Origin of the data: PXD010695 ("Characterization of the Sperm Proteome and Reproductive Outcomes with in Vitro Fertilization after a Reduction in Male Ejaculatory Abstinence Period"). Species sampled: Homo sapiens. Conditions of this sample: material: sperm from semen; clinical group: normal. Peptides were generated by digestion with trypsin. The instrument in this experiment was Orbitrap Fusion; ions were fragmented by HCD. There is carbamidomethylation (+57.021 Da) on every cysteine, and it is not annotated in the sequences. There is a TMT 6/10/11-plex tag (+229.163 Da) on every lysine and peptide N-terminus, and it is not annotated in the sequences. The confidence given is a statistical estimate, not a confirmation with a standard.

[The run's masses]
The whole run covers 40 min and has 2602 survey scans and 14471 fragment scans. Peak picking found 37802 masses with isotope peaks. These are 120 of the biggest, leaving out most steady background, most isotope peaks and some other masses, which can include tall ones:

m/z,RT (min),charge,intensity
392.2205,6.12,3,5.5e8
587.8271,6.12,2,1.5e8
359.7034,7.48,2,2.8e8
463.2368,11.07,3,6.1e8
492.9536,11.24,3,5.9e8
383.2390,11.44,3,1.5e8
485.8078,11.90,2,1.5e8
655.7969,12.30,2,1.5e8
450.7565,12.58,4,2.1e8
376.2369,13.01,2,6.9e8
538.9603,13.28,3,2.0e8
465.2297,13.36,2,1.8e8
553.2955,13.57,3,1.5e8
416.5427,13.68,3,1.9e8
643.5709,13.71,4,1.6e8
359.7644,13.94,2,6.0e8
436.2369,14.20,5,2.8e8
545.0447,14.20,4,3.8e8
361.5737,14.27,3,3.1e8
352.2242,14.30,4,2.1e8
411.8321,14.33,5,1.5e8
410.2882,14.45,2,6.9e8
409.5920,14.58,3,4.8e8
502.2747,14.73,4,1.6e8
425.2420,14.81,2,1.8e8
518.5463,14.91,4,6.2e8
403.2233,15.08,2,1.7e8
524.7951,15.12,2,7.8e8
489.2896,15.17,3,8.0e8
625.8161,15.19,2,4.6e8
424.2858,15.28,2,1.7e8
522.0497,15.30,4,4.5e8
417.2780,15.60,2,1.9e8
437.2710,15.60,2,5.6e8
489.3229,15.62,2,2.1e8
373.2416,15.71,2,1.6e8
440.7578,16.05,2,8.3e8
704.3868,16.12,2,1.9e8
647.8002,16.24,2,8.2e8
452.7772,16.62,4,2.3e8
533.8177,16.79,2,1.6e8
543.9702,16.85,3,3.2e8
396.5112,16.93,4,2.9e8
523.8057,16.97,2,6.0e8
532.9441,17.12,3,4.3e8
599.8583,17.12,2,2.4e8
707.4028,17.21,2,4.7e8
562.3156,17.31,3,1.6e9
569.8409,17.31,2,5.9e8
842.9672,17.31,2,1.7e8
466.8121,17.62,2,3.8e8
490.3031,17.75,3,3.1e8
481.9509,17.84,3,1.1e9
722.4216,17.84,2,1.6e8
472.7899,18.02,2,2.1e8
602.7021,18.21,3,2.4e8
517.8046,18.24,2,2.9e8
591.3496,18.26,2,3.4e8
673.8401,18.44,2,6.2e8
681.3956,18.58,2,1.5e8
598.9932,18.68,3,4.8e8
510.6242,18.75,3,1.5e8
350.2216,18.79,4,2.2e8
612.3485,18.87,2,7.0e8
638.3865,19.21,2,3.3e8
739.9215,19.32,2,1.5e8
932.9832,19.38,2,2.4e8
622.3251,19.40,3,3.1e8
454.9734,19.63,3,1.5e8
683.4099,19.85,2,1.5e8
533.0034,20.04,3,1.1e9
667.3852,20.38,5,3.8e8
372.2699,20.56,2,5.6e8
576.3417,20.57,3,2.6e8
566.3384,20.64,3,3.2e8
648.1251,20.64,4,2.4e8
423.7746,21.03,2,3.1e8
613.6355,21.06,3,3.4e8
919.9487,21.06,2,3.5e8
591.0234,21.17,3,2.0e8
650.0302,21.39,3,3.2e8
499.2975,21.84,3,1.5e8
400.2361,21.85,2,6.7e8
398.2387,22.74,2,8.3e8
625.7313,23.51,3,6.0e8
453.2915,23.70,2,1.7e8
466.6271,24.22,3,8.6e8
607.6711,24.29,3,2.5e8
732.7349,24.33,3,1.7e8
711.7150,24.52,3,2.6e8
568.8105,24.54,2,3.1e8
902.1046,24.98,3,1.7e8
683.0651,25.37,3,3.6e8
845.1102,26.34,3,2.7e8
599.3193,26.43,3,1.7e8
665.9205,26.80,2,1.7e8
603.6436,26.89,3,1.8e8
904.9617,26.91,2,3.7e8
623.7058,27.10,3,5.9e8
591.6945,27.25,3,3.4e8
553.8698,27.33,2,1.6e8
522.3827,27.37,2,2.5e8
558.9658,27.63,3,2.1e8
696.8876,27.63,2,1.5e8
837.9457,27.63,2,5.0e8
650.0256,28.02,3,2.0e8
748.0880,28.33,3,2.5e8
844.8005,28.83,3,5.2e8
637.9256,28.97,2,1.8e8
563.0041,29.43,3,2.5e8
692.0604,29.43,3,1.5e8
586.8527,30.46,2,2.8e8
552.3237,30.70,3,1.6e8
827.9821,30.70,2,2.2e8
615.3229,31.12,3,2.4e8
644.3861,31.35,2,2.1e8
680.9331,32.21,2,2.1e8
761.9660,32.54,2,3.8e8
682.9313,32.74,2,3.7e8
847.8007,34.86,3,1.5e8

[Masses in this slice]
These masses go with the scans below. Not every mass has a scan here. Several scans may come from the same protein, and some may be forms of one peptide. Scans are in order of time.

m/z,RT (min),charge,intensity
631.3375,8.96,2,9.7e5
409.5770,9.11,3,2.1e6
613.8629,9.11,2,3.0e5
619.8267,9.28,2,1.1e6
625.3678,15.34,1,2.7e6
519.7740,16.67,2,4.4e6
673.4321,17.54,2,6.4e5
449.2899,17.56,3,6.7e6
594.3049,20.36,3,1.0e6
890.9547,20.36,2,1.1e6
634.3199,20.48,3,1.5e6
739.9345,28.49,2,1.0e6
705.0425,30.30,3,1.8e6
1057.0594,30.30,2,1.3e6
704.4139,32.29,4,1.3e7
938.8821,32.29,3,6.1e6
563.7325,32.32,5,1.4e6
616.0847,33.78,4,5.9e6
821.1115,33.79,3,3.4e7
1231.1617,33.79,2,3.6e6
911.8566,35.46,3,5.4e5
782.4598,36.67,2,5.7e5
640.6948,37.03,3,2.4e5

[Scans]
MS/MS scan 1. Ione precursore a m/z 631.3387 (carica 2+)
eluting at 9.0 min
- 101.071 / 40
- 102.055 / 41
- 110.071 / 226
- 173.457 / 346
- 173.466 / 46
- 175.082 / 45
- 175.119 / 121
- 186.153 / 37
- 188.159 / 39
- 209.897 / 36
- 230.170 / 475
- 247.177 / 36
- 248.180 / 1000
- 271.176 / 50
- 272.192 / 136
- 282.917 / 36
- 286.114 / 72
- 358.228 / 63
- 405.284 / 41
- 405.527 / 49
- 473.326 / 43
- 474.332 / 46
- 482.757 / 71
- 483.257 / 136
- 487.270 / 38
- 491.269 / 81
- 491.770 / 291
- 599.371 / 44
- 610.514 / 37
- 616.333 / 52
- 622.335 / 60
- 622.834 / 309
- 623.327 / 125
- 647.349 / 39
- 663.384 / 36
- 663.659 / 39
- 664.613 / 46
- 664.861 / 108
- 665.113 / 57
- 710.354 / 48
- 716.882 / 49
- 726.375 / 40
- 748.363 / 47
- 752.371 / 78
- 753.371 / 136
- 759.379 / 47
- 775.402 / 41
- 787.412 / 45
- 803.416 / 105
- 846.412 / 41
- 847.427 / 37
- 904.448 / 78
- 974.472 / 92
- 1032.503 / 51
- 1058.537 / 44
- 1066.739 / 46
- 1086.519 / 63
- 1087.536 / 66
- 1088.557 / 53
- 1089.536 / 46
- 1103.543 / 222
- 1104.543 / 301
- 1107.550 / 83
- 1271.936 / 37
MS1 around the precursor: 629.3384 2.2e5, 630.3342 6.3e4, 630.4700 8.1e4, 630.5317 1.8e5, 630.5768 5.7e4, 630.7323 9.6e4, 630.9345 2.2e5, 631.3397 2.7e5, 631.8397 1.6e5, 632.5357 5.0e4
Fragment ions: y1 175.119; y6 647.349; y7 775.402; y8 904.448; b1 358.228; b2 487.270; b5 759.379; b6 846.412; b7 974.472; y2-NH3 271.176; p-H2O^2 622.335; Q immonium 101.071; E immonium 102.055; intact tag 230.170
Call: QEQGSSQIR 0.99
Protein: Ral GTPase-activating protein subunit beta (RALGAPB, Q86X10)

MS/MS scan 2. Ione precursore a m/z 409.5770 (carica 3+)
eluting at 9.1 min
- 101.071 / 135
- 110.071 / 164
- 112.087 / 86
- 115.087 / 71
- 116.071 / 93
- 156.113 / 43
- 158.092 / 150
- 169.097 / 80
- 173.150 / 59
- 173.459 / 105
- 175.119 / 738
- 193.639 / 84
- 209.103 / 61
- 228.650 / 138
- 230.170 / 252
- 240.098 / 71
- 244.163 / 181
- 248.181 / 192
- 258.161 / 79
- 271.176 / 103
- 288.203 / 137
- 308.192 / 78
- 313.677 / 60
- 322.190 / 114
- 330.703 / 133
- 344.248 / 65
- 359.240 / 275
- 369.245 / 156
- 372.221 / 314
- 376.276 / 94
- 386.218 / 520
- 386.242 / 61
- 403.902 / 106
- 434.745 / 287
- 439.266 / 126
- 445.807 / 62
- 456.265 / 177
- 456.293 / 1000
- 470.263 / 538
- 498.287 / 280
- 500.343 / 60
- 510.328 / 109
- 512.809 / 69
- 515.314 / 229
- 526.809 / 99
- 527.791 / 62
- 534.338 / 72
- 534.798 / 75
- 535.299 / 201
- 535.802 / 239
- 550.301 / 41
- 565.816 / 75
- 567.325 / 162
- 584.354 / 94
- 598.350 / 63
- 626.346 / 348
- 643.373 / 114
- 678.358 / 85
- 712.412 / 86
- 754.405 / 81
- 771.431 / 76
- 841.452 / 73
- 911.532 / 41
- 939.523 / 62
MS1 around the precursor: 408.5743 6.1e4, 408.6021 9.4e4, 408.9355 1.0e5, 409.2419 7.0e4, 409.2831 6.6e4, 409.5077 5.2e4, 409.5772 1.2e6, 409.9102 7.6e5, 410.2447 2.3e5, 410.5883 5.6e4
Fragment ions: y1 175.119; y2 288.203; y3 359.240; y4 456.293; y4^2 228.650; y5 584.354; y6 712.412; y7 841.452; b1^2 193.639; b2 515.314; b2^2 258.161; b3 643.373; b3^2 322.190; b4 771.431; b4^2 386.218; b5^2 434.745; b6 939.523; b6^2 470.263; b7^2 526.809; y1-NH3 158.092; y2-NH3 271.176; y4-NH3 439.266; y5-NH3 567.325; b2-NH3 498.287; b3-NH3 626.346; b3-NH3^2 313.677; b4-NH3 754.405; a6 911.532; p-NH3^3 403.902; internal PA 169.097; Q immonium 101.071; R-NH3 immonium 112.087; intact tag 230.170
Call: REQQPALR 0.99
Protein: Dipeptidyl peptidase 2 (DPP7, Q9UHL4)

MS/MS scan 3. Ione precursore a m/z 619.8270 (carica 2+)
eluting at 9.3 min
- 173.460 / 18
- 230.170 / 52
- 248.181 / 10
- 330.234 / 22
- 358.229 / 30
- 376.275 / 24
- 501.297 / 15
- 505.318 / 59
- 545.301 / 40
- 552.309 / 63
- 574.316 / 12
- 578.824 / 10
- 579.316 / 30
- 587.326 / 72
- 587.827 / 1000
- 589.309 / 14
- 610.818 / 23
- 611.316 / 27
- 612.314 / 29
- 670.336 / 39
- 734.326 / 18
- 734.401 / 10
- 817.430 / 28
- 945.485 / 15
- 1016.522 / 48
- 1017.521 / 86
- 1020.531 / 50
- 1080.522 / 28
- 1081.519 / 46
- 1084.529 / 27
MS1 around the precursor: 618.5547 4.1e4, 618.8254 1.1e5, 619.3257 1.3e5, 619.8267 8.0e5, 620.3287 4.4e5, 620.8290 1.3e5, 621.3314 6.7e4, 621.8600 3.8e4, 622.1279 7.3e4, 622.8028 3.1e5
Fragment ions: y1 376.275; y2 505.318; b2 358.229; b5 734.326; a2 330.234; p-H2O^2 610.818; p-NH3^2 611.316; intact tag 230.170
Call: AGDTCEK 0.45
Protein: Serine incorporator 5 (SERINC5, Q86VE9), if the peptide is right

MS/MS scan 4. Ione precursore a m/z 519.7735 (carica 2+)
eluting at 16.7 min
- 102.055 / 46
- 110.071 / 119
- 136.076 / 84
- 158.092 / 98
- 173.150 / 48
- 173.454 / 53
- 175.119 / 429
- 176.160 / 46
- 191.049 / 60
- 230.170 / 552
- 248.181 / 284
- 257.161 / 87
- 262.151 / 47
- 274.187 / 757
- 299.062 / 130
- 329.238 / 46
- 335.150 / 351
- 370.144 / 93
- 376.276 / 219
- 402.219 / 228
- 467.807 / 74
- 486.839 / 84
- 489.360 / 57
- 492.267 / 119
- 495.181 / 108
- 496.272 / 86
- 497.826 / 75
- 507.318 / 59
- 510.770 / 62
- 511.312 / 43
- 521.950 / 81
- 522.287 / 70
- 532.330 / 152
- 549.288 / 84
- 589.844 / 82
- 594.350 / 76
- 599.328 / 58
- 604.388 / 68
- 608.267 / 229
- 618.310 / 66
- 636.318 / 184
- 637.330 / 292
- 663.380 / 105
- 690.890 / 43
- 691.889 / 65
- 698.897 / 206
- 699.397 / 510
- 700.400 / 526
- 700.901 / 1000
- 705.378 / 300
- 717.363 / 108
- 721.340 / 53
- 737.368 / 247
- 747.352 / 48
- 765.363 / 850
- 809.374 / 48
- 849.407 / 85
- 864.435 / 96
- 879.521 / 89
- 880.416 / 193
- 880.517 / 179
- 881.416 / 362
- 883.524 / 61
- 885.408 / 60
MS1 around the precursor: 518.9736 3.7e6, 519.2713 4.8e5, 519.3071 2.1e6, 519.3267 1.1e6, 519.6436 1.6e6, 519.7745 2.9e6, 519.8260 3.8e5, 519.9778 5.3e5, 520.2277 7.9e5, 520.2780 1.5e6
Fragment ions: y1 175.119; y2 274.187; y5 637.330; b2 402.219; b3 549.288; b4 636.318; b5 765.363; b6 864.435; y1-NH3 158.092; y2-NH3 257.161; b4-H2O 618.310; b5-H2O 747.352; a5 737.368; p-H2O^2 510.770; E immonium 102.055; intact tag 230.170
Call: GDFSEVR 0.99
Protein: Protein adenylyltransferase SelO, mitochondrial (SELENOO, Q9BVL4)

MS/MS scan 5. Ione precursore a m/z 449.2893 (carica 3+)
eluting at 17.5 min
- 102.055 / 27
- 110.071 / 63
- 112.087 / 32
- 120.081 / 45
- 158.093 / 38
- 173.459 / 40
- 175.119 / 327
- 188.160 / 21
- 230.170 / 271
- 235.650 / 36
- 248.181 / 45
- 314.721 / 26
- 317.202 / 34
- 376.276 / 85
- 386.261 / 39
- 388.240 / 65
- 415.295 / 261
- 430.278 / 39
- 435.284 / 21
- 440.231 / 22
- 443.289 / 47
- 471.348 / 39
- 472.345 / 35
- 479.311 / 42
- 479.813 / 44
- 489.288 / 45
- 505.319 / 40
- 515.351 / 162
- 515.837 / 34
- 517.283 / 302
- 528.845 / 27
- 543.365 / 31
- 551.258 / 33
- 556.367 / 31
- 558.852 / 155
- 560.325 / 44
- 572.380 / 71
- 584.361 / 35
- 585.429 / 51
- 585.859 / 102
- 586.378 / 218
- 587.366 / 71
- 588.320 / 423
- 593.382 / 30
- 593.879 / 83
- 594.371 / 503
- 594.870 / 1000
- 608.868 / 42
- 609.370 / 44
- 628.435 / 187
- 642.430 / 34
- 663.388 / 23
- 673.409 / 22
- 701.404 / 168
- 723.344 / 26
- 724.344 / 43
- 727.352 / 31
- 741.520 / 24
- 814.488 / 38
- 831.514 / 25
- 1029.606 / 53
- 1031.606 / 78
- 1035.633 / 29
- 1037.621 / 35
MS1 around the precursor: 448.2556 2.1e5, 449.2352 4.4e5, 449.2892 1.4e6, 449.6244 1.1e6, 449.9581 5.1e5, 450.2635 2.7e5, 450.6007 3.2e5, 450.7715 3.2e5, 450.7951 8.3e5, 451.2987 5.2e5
Fragment ions: y1 175.119; y5^2 415.295; y6^2 479.813; b1 317.202; b2 388.240; b3 517.283; b4 588.320; b5 701.404; b6 814.488; b7^2 586.378; y1-NH3 158.093; y2-NH3 515.351; y3-NH3 628.435; y3-NH3^2 314.721; y4-NH3 741.520; a3 489.288; a4 560.325; a5 673.409; p-H2O^3 443.289; E immonium 102.055; R-NH3 immonium 112.087; intact tag 230.170
Call: SAEAILKR 0.99
Protein: Rabankyrin-5 (ANKFY1, Q9P2R3)

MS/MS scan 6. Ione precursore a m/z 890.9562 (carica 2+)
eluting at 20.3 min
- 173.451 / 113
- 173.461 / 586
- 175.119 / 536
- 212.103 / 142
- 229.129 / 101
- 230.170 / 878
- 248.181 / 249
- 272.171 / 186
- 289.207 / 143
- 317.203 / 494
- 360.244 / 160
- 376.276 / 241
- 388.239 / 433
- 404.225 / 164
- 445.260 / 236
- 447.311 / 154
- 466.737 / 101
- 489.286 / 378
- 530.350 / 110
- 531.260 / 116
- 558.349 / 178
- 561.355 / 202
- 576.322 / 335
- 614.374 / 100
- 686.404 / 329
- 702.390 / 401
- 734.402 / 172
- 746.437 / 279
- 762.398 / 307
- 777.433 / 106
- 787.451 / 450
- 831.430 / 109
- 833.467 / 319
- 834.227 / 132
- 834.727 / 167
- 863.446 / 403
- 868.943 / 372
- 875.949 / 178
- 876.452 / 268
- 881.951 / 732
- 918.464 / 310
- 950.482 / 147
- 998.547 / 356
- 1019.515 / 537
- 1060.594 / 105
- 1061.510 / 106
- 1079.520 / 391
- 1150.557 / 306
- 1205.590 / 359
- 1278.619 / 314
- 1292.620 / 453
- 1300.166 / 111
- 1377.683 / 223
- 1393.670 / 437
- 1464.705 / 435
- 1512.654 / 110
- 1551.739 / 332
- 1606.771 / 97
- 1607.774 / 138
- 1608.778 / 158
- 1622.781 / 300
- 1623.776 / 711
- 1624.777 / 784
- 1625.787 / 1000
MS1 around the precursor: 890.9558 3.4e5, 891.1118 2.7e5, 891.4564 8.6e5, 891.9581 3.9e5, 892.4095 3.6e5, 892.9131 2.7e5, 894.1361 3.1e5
Fragment ions: y1 175.119; y4 404.225; y7 702.390; y8 831.430; y9 918.464; y10 1019.515; y11 1205.590; y12 1292.620; y13 1393.670; b1 317.203; b2 388.239; b3 489.286; b4 576.322; b5 762.398; b6 863.446; b7 950.482; b8 1079.520; b9 1150.557; b10 1278.619; b11 1377.683; b12 1464.705; y2-NH3 229.129; b8-H2O 1061.510; a1 289.207; a2 360.244; a5 734.402; p-H2O^2 881.951; intact tag 230.170
Call: SATSWTSEAQVSAAR 0.99
Protein: Orphan sodium- and chloride-dependent neurotransmitter transporter NTT5 (SLC6A16, Q9GZN6)

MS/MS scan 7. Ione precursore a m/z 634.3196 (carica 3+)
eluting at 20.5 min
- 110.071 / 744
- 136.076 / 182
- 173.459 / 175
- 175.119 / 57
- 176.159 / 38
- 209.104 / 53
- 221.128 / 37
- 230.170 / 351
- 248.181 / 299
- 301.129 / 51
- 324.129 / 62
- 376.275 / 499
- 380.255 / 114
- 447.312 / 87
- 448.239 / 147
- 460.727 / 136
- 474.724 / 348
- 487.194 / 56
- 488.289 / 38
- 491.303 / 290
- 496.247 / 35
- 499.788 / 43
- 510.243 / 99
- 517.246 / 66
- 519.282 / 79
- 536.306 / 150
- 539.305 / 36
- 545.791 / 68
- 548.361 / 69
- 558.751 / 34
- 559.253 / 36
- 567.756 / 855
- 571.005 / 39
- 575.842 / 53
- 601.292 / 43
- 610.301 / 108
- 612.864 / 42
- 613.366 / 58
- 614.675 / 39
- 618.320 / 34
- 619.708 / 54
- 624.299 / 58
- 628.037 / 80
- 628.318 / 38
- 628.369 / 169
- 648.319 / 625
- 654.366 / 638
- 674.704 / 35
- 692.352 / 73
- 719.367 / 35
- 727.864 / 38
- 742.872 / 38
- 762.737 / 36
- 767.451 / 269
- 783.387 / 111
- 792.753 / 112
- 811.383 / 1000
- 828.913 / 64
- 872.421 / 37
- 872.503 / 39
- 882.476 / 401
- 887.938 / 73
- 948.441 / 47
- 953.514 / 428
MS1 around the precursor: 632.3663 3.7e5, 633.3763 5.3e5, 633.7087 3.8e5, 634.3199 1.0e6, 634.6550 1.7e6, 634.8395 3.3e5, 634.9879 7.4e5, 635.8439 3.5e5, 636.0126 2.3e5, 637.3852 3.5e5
Fragment ions: y1 376.275; y2 491.303; y3 654.366; y4 767.451; y5 882.476; y6 953.514; y7^2 545.791; b1 448.239; b2 519.282; b3 648.319; b4 811.383; b5 948.441; b5^2 474.724; b6^2 510.243; b7^2 567.756; b8^2 624.299; y8-H2O^2 618.320; b7-H2O^2 558.751; a4 783.387; p-H2O^3 628.318; internal HA 209.104; internal YH 301.129; internal HAD 324.129; internal YHAD 487.194; H immonium 110.071; Y immonium 136.076; intact tag 230.170; b7-H2O^2 13C 559.253
Call: W(diox)AEYHADIYDK 0.90
Protein: 14 kDa phosphohistidine phosphatase (PHPT1, Q9NRX4)

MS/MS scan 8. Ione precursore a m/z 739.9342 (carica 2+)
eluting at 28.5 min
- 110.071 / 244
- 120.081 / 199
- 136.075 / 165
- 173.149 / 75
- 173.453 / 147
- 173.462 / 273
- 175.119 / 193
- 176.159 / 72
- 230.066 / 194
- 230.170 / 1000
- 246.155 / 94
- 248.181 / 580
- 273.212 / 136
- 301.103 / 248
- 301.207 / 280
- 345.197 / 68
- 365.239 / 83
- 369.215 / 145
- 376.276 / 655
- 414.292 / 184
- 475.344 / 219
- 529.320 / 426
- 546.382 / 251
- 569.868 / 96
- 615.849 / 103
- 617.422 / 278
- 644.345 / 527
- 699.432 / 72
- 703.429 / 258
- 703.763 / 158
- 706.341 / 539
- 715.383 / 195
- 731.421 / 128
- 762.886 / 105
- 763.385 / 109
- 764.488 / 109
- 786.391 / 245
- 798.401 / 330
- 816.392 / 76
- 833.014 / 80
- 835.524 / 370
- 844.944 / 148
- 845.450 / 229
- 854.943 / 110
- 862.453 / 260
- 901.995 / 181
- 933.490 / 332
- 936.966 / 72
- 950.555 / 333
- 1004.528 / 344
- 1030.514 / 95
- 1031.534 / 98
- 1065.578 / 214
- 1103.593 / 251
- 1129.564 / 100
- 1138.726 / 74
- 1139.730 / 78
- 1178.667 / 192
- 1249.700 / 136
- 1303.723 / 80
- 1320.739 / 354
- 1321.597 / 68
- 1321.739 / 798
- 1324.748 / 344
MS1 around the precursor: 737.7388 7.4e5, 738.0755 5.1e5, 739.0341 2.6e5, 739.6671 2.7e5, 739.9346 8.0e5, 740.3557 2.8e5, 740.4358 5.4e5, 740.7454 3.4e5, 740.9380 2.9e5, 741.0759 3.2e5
Fragment ions: y1 376.276; y2 475.344; y3 546.382; y4 617.422; y5 764.488; y6 835.524; y7 950.555; y8 1065.578; y9 1178.667; b1 301.207; b2 414.292; b3 529.320; b4 644.345; b5 715.383; b6 862.453; b7 933.490; b8 1004.528; b9 1103.593; a1 273.212; p-NH3^2 731.421; F immonium 120.081; intact tag 230.170
Call: ALDDAFAAVK 0.99
Protein: Rho guanine nucleotide exchange factor 38 (ARHGEF38, Q9NXL2)

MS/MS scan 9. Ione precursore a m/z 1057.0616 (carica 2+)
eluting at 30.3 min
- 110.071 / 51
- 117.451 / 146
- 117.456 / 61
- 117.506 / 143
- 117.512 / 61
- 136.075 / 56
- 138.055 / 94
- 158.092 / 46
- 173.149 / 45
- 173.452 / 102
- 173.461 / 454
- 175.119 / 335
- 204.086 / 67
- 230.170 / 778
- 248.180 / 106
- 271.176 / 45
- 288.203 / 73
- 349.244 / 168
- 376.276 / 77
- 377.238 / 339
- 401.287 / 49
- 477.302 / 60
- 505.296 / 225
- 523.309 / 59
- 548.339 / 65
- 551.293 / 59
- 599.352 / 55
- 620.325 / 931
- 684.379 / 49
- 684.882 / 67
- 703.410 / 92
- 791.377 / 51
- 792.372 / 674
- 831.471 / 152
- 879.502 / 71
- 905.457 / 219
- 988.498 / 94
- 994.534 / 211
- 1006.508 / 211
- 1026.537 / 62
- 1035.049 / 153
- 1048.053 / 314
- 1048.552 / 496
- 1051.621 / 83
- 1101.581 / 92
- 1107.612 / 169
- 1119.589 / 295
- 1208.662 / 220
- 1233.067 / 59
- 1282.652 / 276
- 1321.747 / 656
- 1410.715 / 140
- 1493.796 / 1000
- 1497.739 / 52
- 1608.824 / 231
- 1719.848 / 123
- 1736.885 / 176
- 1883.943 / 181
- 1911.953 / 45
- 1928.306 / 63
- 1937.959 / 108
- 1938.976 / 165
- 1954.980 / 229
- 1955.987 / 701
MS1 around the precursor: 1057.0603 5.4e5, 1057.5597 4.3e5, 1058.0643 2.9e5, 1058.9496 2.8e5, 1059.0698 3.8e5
Fragment ions: y1 175.119; y2 288.203; y3 401.287; y6 703.410; y7 831.471; y8 994.534; y9 1107.612; y10 1208.662; y11 1321.747; y13 1493.796; y14 1608.824; y15 1736.885; b1 377.238; b2 505.296; b3 620.325; b5 792.372; b6 905.457; b7 1006.508; b8 1119.589; b9 1282.652; b10 1410.715; b11 1497.739; y1-NH3 158.092; y2-NH3 271.176; y5-NH3 599.352; y15-NH3 1719.848; b7-H2O 988.498; b8-H2O 1101.581; a1 349.244; a2 477.302; p-H2O^2 1048.053; p-NH3^2 1048.552; Y immonium 136.075; intact tag 230.170
Call: FQDGDLTLYQSNTILR 0.99
Protein: Glutathione S-transferase P (GSTP1, P09211)

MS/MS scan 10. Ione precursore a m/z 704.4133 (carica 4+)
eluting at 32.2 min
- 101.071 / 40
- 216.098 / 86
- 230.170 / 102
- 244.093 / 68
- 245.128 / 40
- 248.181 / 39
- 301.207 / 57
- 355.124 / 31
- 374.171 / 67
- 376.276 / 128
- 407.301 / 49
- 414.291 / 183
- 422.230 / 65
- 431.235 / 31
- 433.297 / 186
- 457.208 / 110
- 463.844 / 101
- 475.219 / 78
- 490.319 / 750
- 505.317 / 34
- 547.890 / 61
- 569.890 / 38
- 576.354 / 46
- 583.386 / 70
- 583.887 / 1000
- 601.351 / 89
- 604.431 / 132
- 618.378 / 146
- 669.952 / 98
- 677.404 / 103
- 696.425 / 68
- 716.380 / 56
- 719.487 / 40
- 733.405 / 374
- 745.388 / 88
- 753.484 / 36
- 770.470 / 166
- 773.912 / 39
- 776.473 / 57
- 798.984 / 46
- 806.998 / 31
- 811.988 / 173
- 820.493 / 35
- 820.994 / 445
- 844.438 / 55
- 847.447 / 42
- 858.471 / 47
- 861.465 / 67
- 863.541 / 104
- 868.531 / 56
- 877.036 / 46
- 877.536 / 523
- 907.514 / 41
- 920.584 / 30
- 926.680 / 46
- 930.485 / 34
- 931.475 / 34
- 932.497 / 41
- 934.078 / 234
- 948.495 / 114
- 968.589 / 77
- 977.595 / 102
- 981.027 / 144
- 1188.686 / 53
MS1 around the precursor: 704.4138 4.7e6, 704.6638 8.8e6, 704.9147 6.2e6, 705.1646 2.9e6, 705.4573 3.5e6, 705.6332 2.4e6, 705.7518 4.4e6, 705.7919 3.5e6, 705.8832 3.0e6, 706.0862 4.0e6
Fragment ions: y1 376.276; y2 433.297; y3 490.319; y4 618.378; y5 733.405; y6 861.465; y6^2 431.235; y7 948.495; b1 301.207; b2 414.291; b5 696.425; b7^2 583.887; b10^2 770.470; b11^2 820.994; b12^2 877.536; b13^2 934.078; b14^2 977.595; y4-NH3 601.351; y5-NH3 716.380; y6-NH3 844.438; y7-H2O 930.485; y7-NH3 931.475; b11-H2O^2 811.988; b12-H2O^2 868.531; b14-H2O^2 968.589; internal SQ 216.098; internal QN(deam) 244.093; internal PF 245.128; internal PFE 374.171; internal PFET 475.219; internal PGQLK 753.484; Q immonium 101.071; intact tag 230.170
Call: ALPGQLKPFETLLSQN(deam)QGGK 0.98
Protein: Glutathione S-transferase P (GSTP1, P09211)

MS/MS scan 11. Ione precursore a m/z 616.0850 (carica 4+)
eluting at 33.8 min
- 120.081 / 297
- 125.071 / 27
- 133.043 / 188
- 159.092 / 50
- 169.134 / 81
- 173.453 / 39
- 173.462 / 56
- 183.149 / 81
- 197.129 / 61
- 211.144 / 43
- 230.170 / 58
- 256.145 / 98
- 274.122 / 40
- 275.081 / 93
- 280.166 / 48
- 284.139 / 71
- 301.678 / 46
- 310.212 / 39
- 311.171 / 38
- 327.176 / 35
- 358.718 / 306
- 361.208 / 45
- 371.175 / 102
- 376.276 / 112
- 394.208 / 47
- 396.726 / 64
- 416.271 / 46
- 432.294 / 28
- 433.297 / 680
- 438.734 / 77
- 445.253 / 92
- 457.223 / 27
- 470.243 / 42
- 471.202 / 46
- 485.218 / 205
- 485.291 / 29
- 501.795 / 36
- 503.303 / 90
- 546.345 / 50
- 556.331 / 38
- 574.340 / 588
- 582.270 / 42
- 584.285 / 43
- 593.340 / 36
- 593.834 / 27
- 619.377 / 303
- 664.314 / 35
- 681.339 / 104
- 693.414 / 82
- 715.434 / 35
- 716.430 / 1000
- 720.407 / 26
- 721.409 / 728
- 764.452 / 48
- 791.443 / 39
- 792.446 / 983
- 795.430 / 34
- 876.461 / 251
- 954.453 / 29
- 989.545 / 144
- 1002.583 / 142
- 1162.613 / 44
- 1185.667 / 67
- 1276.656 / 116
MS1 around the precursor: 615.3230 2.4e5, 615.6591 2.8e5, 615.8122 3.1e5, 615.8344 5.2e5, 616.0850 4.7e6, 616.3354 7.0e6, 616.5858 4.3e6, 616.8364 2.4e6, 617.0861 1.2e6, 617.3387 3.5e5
Fragment ions: y1 376.276; y2 433.297; y3 619.377; y4 716.430; y4^2 358.718; y5 876.461; y5^2 438.734; y6 989.545; y8 1185.667; y8^2 593.340; b2 416.271; b3 503.303; b4 574.340; b5 721.409; b6 792.446; b8 1002.583; b9 1162.613; b10 1276.656; y3-NH3^2 301.678; b3-H2O 485.291; b4-H2O 556.331; a4 546.345; a5 693.414; a6 764.452; internal PV-CO 169.134; internal PI-CO 183.149; internal PV 197.129; internal PI 211.144; internal PW-CO 256.145; internal IC 274.122; internal CN 275.081; internal PW 284.139; internal PVL 310.212; internal NPV 311.171; internal PIC 371.175; internal PVLC 470.243; internal CNPV 471.202; internal PICN 485.218; internal PICNP 582.270; internal PICNPV 681.339; F immonium 120.081; C(cam) immonium 133.043; W immonium 159.092; intact tag 230.170
Call: SVSAFAPICNPVLCPWGK 0.99
Protein: S-formylglutathione hydrolase (ESD, P10768)

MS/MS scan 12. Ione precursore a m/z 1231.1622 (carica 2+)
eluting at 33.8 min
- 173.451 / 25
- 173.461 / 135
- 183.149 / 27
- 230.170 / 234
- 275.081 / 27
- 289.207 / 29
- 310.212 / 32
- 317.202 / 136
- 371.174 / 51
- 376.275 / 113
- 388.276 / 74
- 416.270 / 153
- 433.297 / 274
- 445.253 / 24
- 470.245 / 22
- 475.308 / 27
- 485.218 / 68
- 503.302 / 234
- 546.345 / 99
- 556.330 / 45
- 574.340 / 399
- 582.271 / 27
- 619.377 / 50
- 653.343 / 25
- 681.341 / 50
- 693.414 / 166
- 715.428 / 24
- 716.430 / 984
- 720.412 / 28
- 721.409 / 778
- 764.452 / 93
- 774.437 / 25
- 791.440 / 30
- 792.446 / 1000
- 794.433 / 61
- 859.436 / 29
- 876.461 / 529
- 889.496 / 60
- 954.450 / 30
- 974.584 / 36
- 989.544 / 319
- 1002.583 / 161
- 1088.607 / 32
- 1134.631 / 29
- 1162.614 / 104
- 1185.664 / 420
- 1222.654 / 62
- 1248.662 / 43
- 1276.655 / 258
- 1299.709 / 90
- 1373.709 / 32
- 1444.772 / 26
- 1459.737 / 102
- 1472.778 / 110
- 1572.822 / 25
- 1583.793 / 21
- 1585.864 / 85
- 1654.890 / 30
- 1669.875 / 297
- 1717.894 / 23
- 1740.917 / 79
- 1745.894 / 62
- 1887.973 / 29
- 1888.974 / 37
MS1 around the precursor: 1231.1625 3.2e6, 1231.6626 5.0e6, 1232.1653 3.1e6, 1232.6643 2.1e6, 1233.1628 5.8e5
Same neutral mass as scan 11, at another charge and at about the same time. The peaks in common include scan 11's b10, y1, y2, y3, y4, y5, y6 and y8.
Fragment ions: y1 376.275; y2 433.297; y3 619.377; y4 716.430; y5 876.461; y6 989.544; y7 1088.607; y8 1185.664; y9 1299.709; y10 1459.737; y11 1572.822; y12 1669.875; y13 1740.917; y14 1887.973; b1 317.202; b2 416.270; b3 503.302; b4 574.340; b5 721.409; b6 792.446; b7 889.496; b8 1002.583; b9 1162.614; b10 1276.655; b11 1373.709; b12 1472.778; b13 1585.864; b14 1745.894; y5-NH3 859.436; b4-H2O 556.330; b6-H2O 774.437; a1 289.207; a2 388.276; a3 475.308; a4 546.345; a5 693.414; a6 764.452; a8 974.584; a10 1248.662; a14 1717.894; p-NH3^2 1222.654; internal CN 275.081; internal PVL 310.212; internal PIC 371.174; internal PVLC 470.245; internal PICN 485.218; internal PICNP 582.271; internal PICNPV 681.341; intact tag 230.170; y14 13C 1888.974
Call: SVSAFAPICNPVLCPWGK 0.99
Protein: S-formylglutathione hydrolase (ESD, P10768)

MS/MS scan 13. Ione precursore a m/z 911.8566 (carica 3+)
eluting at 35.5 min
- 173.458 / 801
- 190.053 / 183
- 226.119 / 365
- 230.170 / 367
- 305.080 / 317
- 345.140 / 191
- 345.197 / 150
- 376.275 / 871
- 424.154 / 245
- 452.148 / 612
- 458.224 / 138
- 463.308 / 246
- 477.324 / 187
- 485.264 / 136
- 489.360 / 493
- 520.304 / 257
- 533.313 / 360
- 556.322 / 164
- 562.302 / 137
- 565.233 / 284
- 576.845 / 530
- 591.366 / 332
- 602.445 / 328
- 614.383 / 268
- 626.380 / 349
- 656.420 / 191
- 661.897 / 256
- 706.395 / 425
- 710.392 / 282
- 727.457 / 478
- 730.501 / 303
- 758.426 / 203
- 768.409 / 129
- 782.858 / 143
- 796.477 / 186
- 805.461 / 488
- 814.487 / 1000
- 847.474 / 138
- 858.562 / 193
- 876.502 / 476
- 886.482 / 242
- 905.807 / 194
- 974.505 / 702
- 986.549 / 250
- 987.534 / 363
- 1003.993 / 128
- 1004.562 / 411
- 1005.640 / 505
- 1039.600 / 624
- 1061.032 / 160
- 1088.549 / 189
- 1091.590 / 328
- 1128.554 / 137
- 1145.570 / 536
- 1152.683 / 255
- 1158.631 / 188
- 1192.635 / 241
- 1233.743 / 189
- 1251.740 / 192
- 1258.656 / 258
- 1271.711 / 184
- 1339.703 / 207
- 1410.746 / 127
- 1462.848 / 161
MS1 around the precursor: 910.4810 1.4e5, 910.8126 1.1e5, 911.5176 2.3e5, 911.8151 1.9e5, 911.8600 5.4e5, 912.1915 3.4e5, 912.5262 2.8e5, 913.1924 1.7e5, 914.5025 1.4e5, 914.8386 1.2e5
Fragment ions: y1 376.275; y2 463.308; y3 591.366; y4 706.395; y5 805.461; y6 876.502; y7 1004.562; y8 1091.590; y9 1192.635; y10 1339.703; y11 1410.746; y14^2 847.474; b4 656.420; b5 727.457; b6 814.487; b8 1039.600; b9 1152.683; b10 1251.740; y7-H2O 986.549; y7-NH3 987.534; b6-H2O 796.477; b10-H2O 1233.743; internal PQ 226.119; intact tag 230.170
Call: LEALASPQIVAAFTSQAVDQSK selected as M+1 0.90
Protein: Conserved oligomeric Golgi complex subunit 7 (COG7, P83436)

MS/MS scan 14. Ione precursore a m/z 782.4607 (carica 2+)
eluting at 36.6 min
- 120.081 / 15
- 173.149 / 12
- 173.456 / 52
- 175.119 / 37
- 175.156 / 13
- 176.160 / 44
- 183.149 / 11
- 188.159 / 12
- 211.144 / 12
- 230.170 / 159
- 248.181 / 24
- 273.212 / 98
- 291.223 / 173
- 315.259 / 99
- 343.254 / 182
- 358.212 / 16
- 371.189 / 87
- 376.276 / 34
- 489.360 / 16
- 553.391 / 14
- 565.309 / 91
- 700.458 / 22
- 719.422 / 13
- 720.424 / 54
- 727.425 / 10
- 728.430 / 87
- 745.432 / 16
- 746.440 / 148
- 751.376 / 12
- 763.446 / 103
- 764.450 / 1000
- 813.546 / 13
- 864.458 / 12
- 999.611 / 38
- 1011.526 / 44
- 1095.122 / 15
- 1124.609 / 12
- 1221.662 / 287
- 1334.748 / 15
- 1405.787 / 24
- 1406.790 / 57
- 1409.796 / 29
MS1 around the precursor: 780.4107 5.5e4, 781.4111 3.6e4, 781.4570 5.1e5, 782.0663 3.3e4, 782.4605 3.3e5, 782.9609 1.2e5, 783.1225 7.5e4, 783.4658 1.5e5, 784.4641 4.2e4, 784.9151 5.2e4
Fragment ions: y1 175.119; y5 565.309; y7 751.376; y8 864.458; y9 1011.526; y10 1124.609; y11 1221.662; b1 343.254; b3 553.391; b4 700.458; b5 813.546; b7 999.611; a1 315.259; internal PIF 358.212; internal IADA 371.189; F immonium 120.081; intact tag 230.170
Call: LPIFIADAFTAR 0.99
Protein: Phenazine biosynthesis-like domain-containing protein (PBLD, P30039)

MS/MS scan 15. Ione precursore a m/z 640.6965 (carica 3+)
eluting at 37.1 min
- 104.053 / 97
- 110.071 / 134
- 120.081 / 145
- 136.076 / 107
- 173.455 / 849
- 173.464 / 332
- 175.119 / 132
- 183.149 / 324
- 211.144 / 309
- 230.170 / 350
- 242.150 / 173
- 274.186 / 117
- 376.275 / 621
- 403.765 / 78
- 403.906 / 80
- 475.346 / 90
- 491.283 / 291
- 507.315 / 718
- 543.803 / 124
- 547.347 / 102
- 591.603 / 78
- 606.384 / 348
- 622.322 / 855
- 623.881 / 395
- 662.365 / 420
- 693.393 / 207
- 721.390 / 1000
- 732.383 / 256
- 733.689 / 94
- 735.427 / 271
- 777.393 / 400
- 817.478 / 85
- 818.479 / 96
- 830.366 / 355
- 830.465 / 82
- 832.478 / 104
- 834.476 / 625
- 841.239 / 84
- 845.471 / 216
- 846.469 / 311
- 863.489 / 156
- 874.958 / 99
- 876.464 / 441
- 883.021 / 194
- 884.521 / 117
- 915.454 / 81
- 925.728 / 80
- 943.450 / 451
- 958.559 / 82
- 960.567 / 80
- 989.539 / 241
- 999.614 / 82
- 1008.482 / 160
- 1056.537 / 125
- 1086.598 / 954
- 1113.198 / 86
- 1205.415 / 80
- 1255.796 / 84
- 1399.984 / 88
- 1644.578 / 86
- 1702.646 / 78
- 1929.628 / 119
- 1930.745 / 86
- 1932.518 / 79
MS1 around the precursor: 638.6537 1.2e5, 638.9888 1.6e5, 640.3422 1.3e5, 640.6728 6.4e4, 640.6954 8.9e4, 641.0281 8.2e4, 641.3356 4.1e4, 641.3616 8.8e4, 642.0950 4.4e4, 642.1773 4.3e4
Fragment ions: y1 175.119; y6 662.365; y7 777.393; y8 876.464; y9 989.539; y10 1086.598; y10^2 543.803; b2 491.283; b3 622.322; b4 721.390; b5 834.476; a4 693.393; M immonium 104.053; F immonium 120.081; intact tag 230.170
Call: FNMVIPLVDGMIVSR 0.90
Protein: Ral GTPase-activating protein subunit beta (RALGAPB, Q86X10)

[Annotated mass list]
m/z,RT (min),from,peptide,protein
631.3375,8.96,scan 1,QEQGSSQIR,RALGAPB
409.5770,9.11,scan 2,REQQPALR,DPP7
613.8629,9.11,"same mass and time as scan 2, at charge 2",REQQPALR,DPP7
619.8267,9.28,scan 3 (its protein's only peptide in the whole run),AGDTCEK (only a guess),"SERINC5, if the peptide is right (rests on one peptide)"
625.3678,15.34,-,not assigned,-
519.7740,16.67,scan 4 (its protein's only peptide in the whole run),GDFSEVR,SELENOO (rests on one peptide)
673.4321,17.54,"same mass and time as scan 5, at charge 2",SAEAILKR,ANKFY1
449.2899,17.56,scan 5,SAEAILKR,ANKFY1
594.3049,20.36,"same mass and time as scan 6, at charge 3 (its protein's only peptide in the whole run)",SATSWTSEAQVSAAR,SLC6A16 (rests on one peptide)
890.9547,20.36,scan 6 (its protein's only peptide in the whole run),SATSWTSEAQVSAAR,SLC6A16 (rests on one peptide)
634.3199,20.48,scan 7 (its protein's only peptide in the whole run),W(diox)AEYHADIYDK,PHPT1 (rests on one peptide)
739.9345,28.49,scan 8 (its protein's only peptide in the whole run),ALDDAFAAVK,ARHGEF38 (rests on one peptide)
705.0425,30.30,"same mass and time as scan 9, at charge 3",FQDGDLTLYQSNTILR,GSTP1
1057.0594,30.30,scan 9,FQDGDLTLYQSNTILR,GSTP1
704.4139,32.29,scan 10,ALPGQLKPFETLLSQN(deam)QGGK,GSTP1
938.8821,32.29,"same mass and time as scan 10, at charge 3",ALPGQLKPFETLLSQN(deam)QGGK,GSTP1
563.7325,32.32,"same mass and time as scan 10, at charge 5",ALPGQLKPFETLLSQN(deam)QGGK,GSTP1
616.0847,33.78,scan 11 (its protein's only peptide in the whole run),SVSAFAPICNPVLCPWGK,ESD (rests on one peptide)
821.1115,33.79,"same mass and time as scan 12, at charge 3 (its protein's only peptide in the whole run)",SVSAFAPICNPVLCPWGK,ESD (rests on one peptide)
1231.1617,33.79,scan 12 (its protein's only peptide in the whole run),SVSAFAPICNPVLCPWGK,ESD (rests on one peptide)
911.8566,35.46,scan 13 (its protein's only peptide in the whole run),LEALASPQIVAAFTSQAVDQSK selected as M+1,COG7 (rests on one peptide)
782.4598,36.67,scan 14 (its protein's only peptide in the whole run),LPIFIADAFTAR,PBLD (rests on one peptide)
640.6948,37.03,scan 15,FNMVIPLVDGMIVSR,RALGAPB

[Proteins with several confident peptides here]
- Scans 1 and 15: 2 peptides of Ral GTPase-activating protein subunit beta (RALGAPB, Q86X10). These scans cover residues 131-139 and 1413-1427 of its 1494 residues.
- Scans 9 and 10: 2 peptides of Glutathione S-transferase P (GSTP1, P09211). These scans cover residues 56-71 and 122-141 of its 210 residues.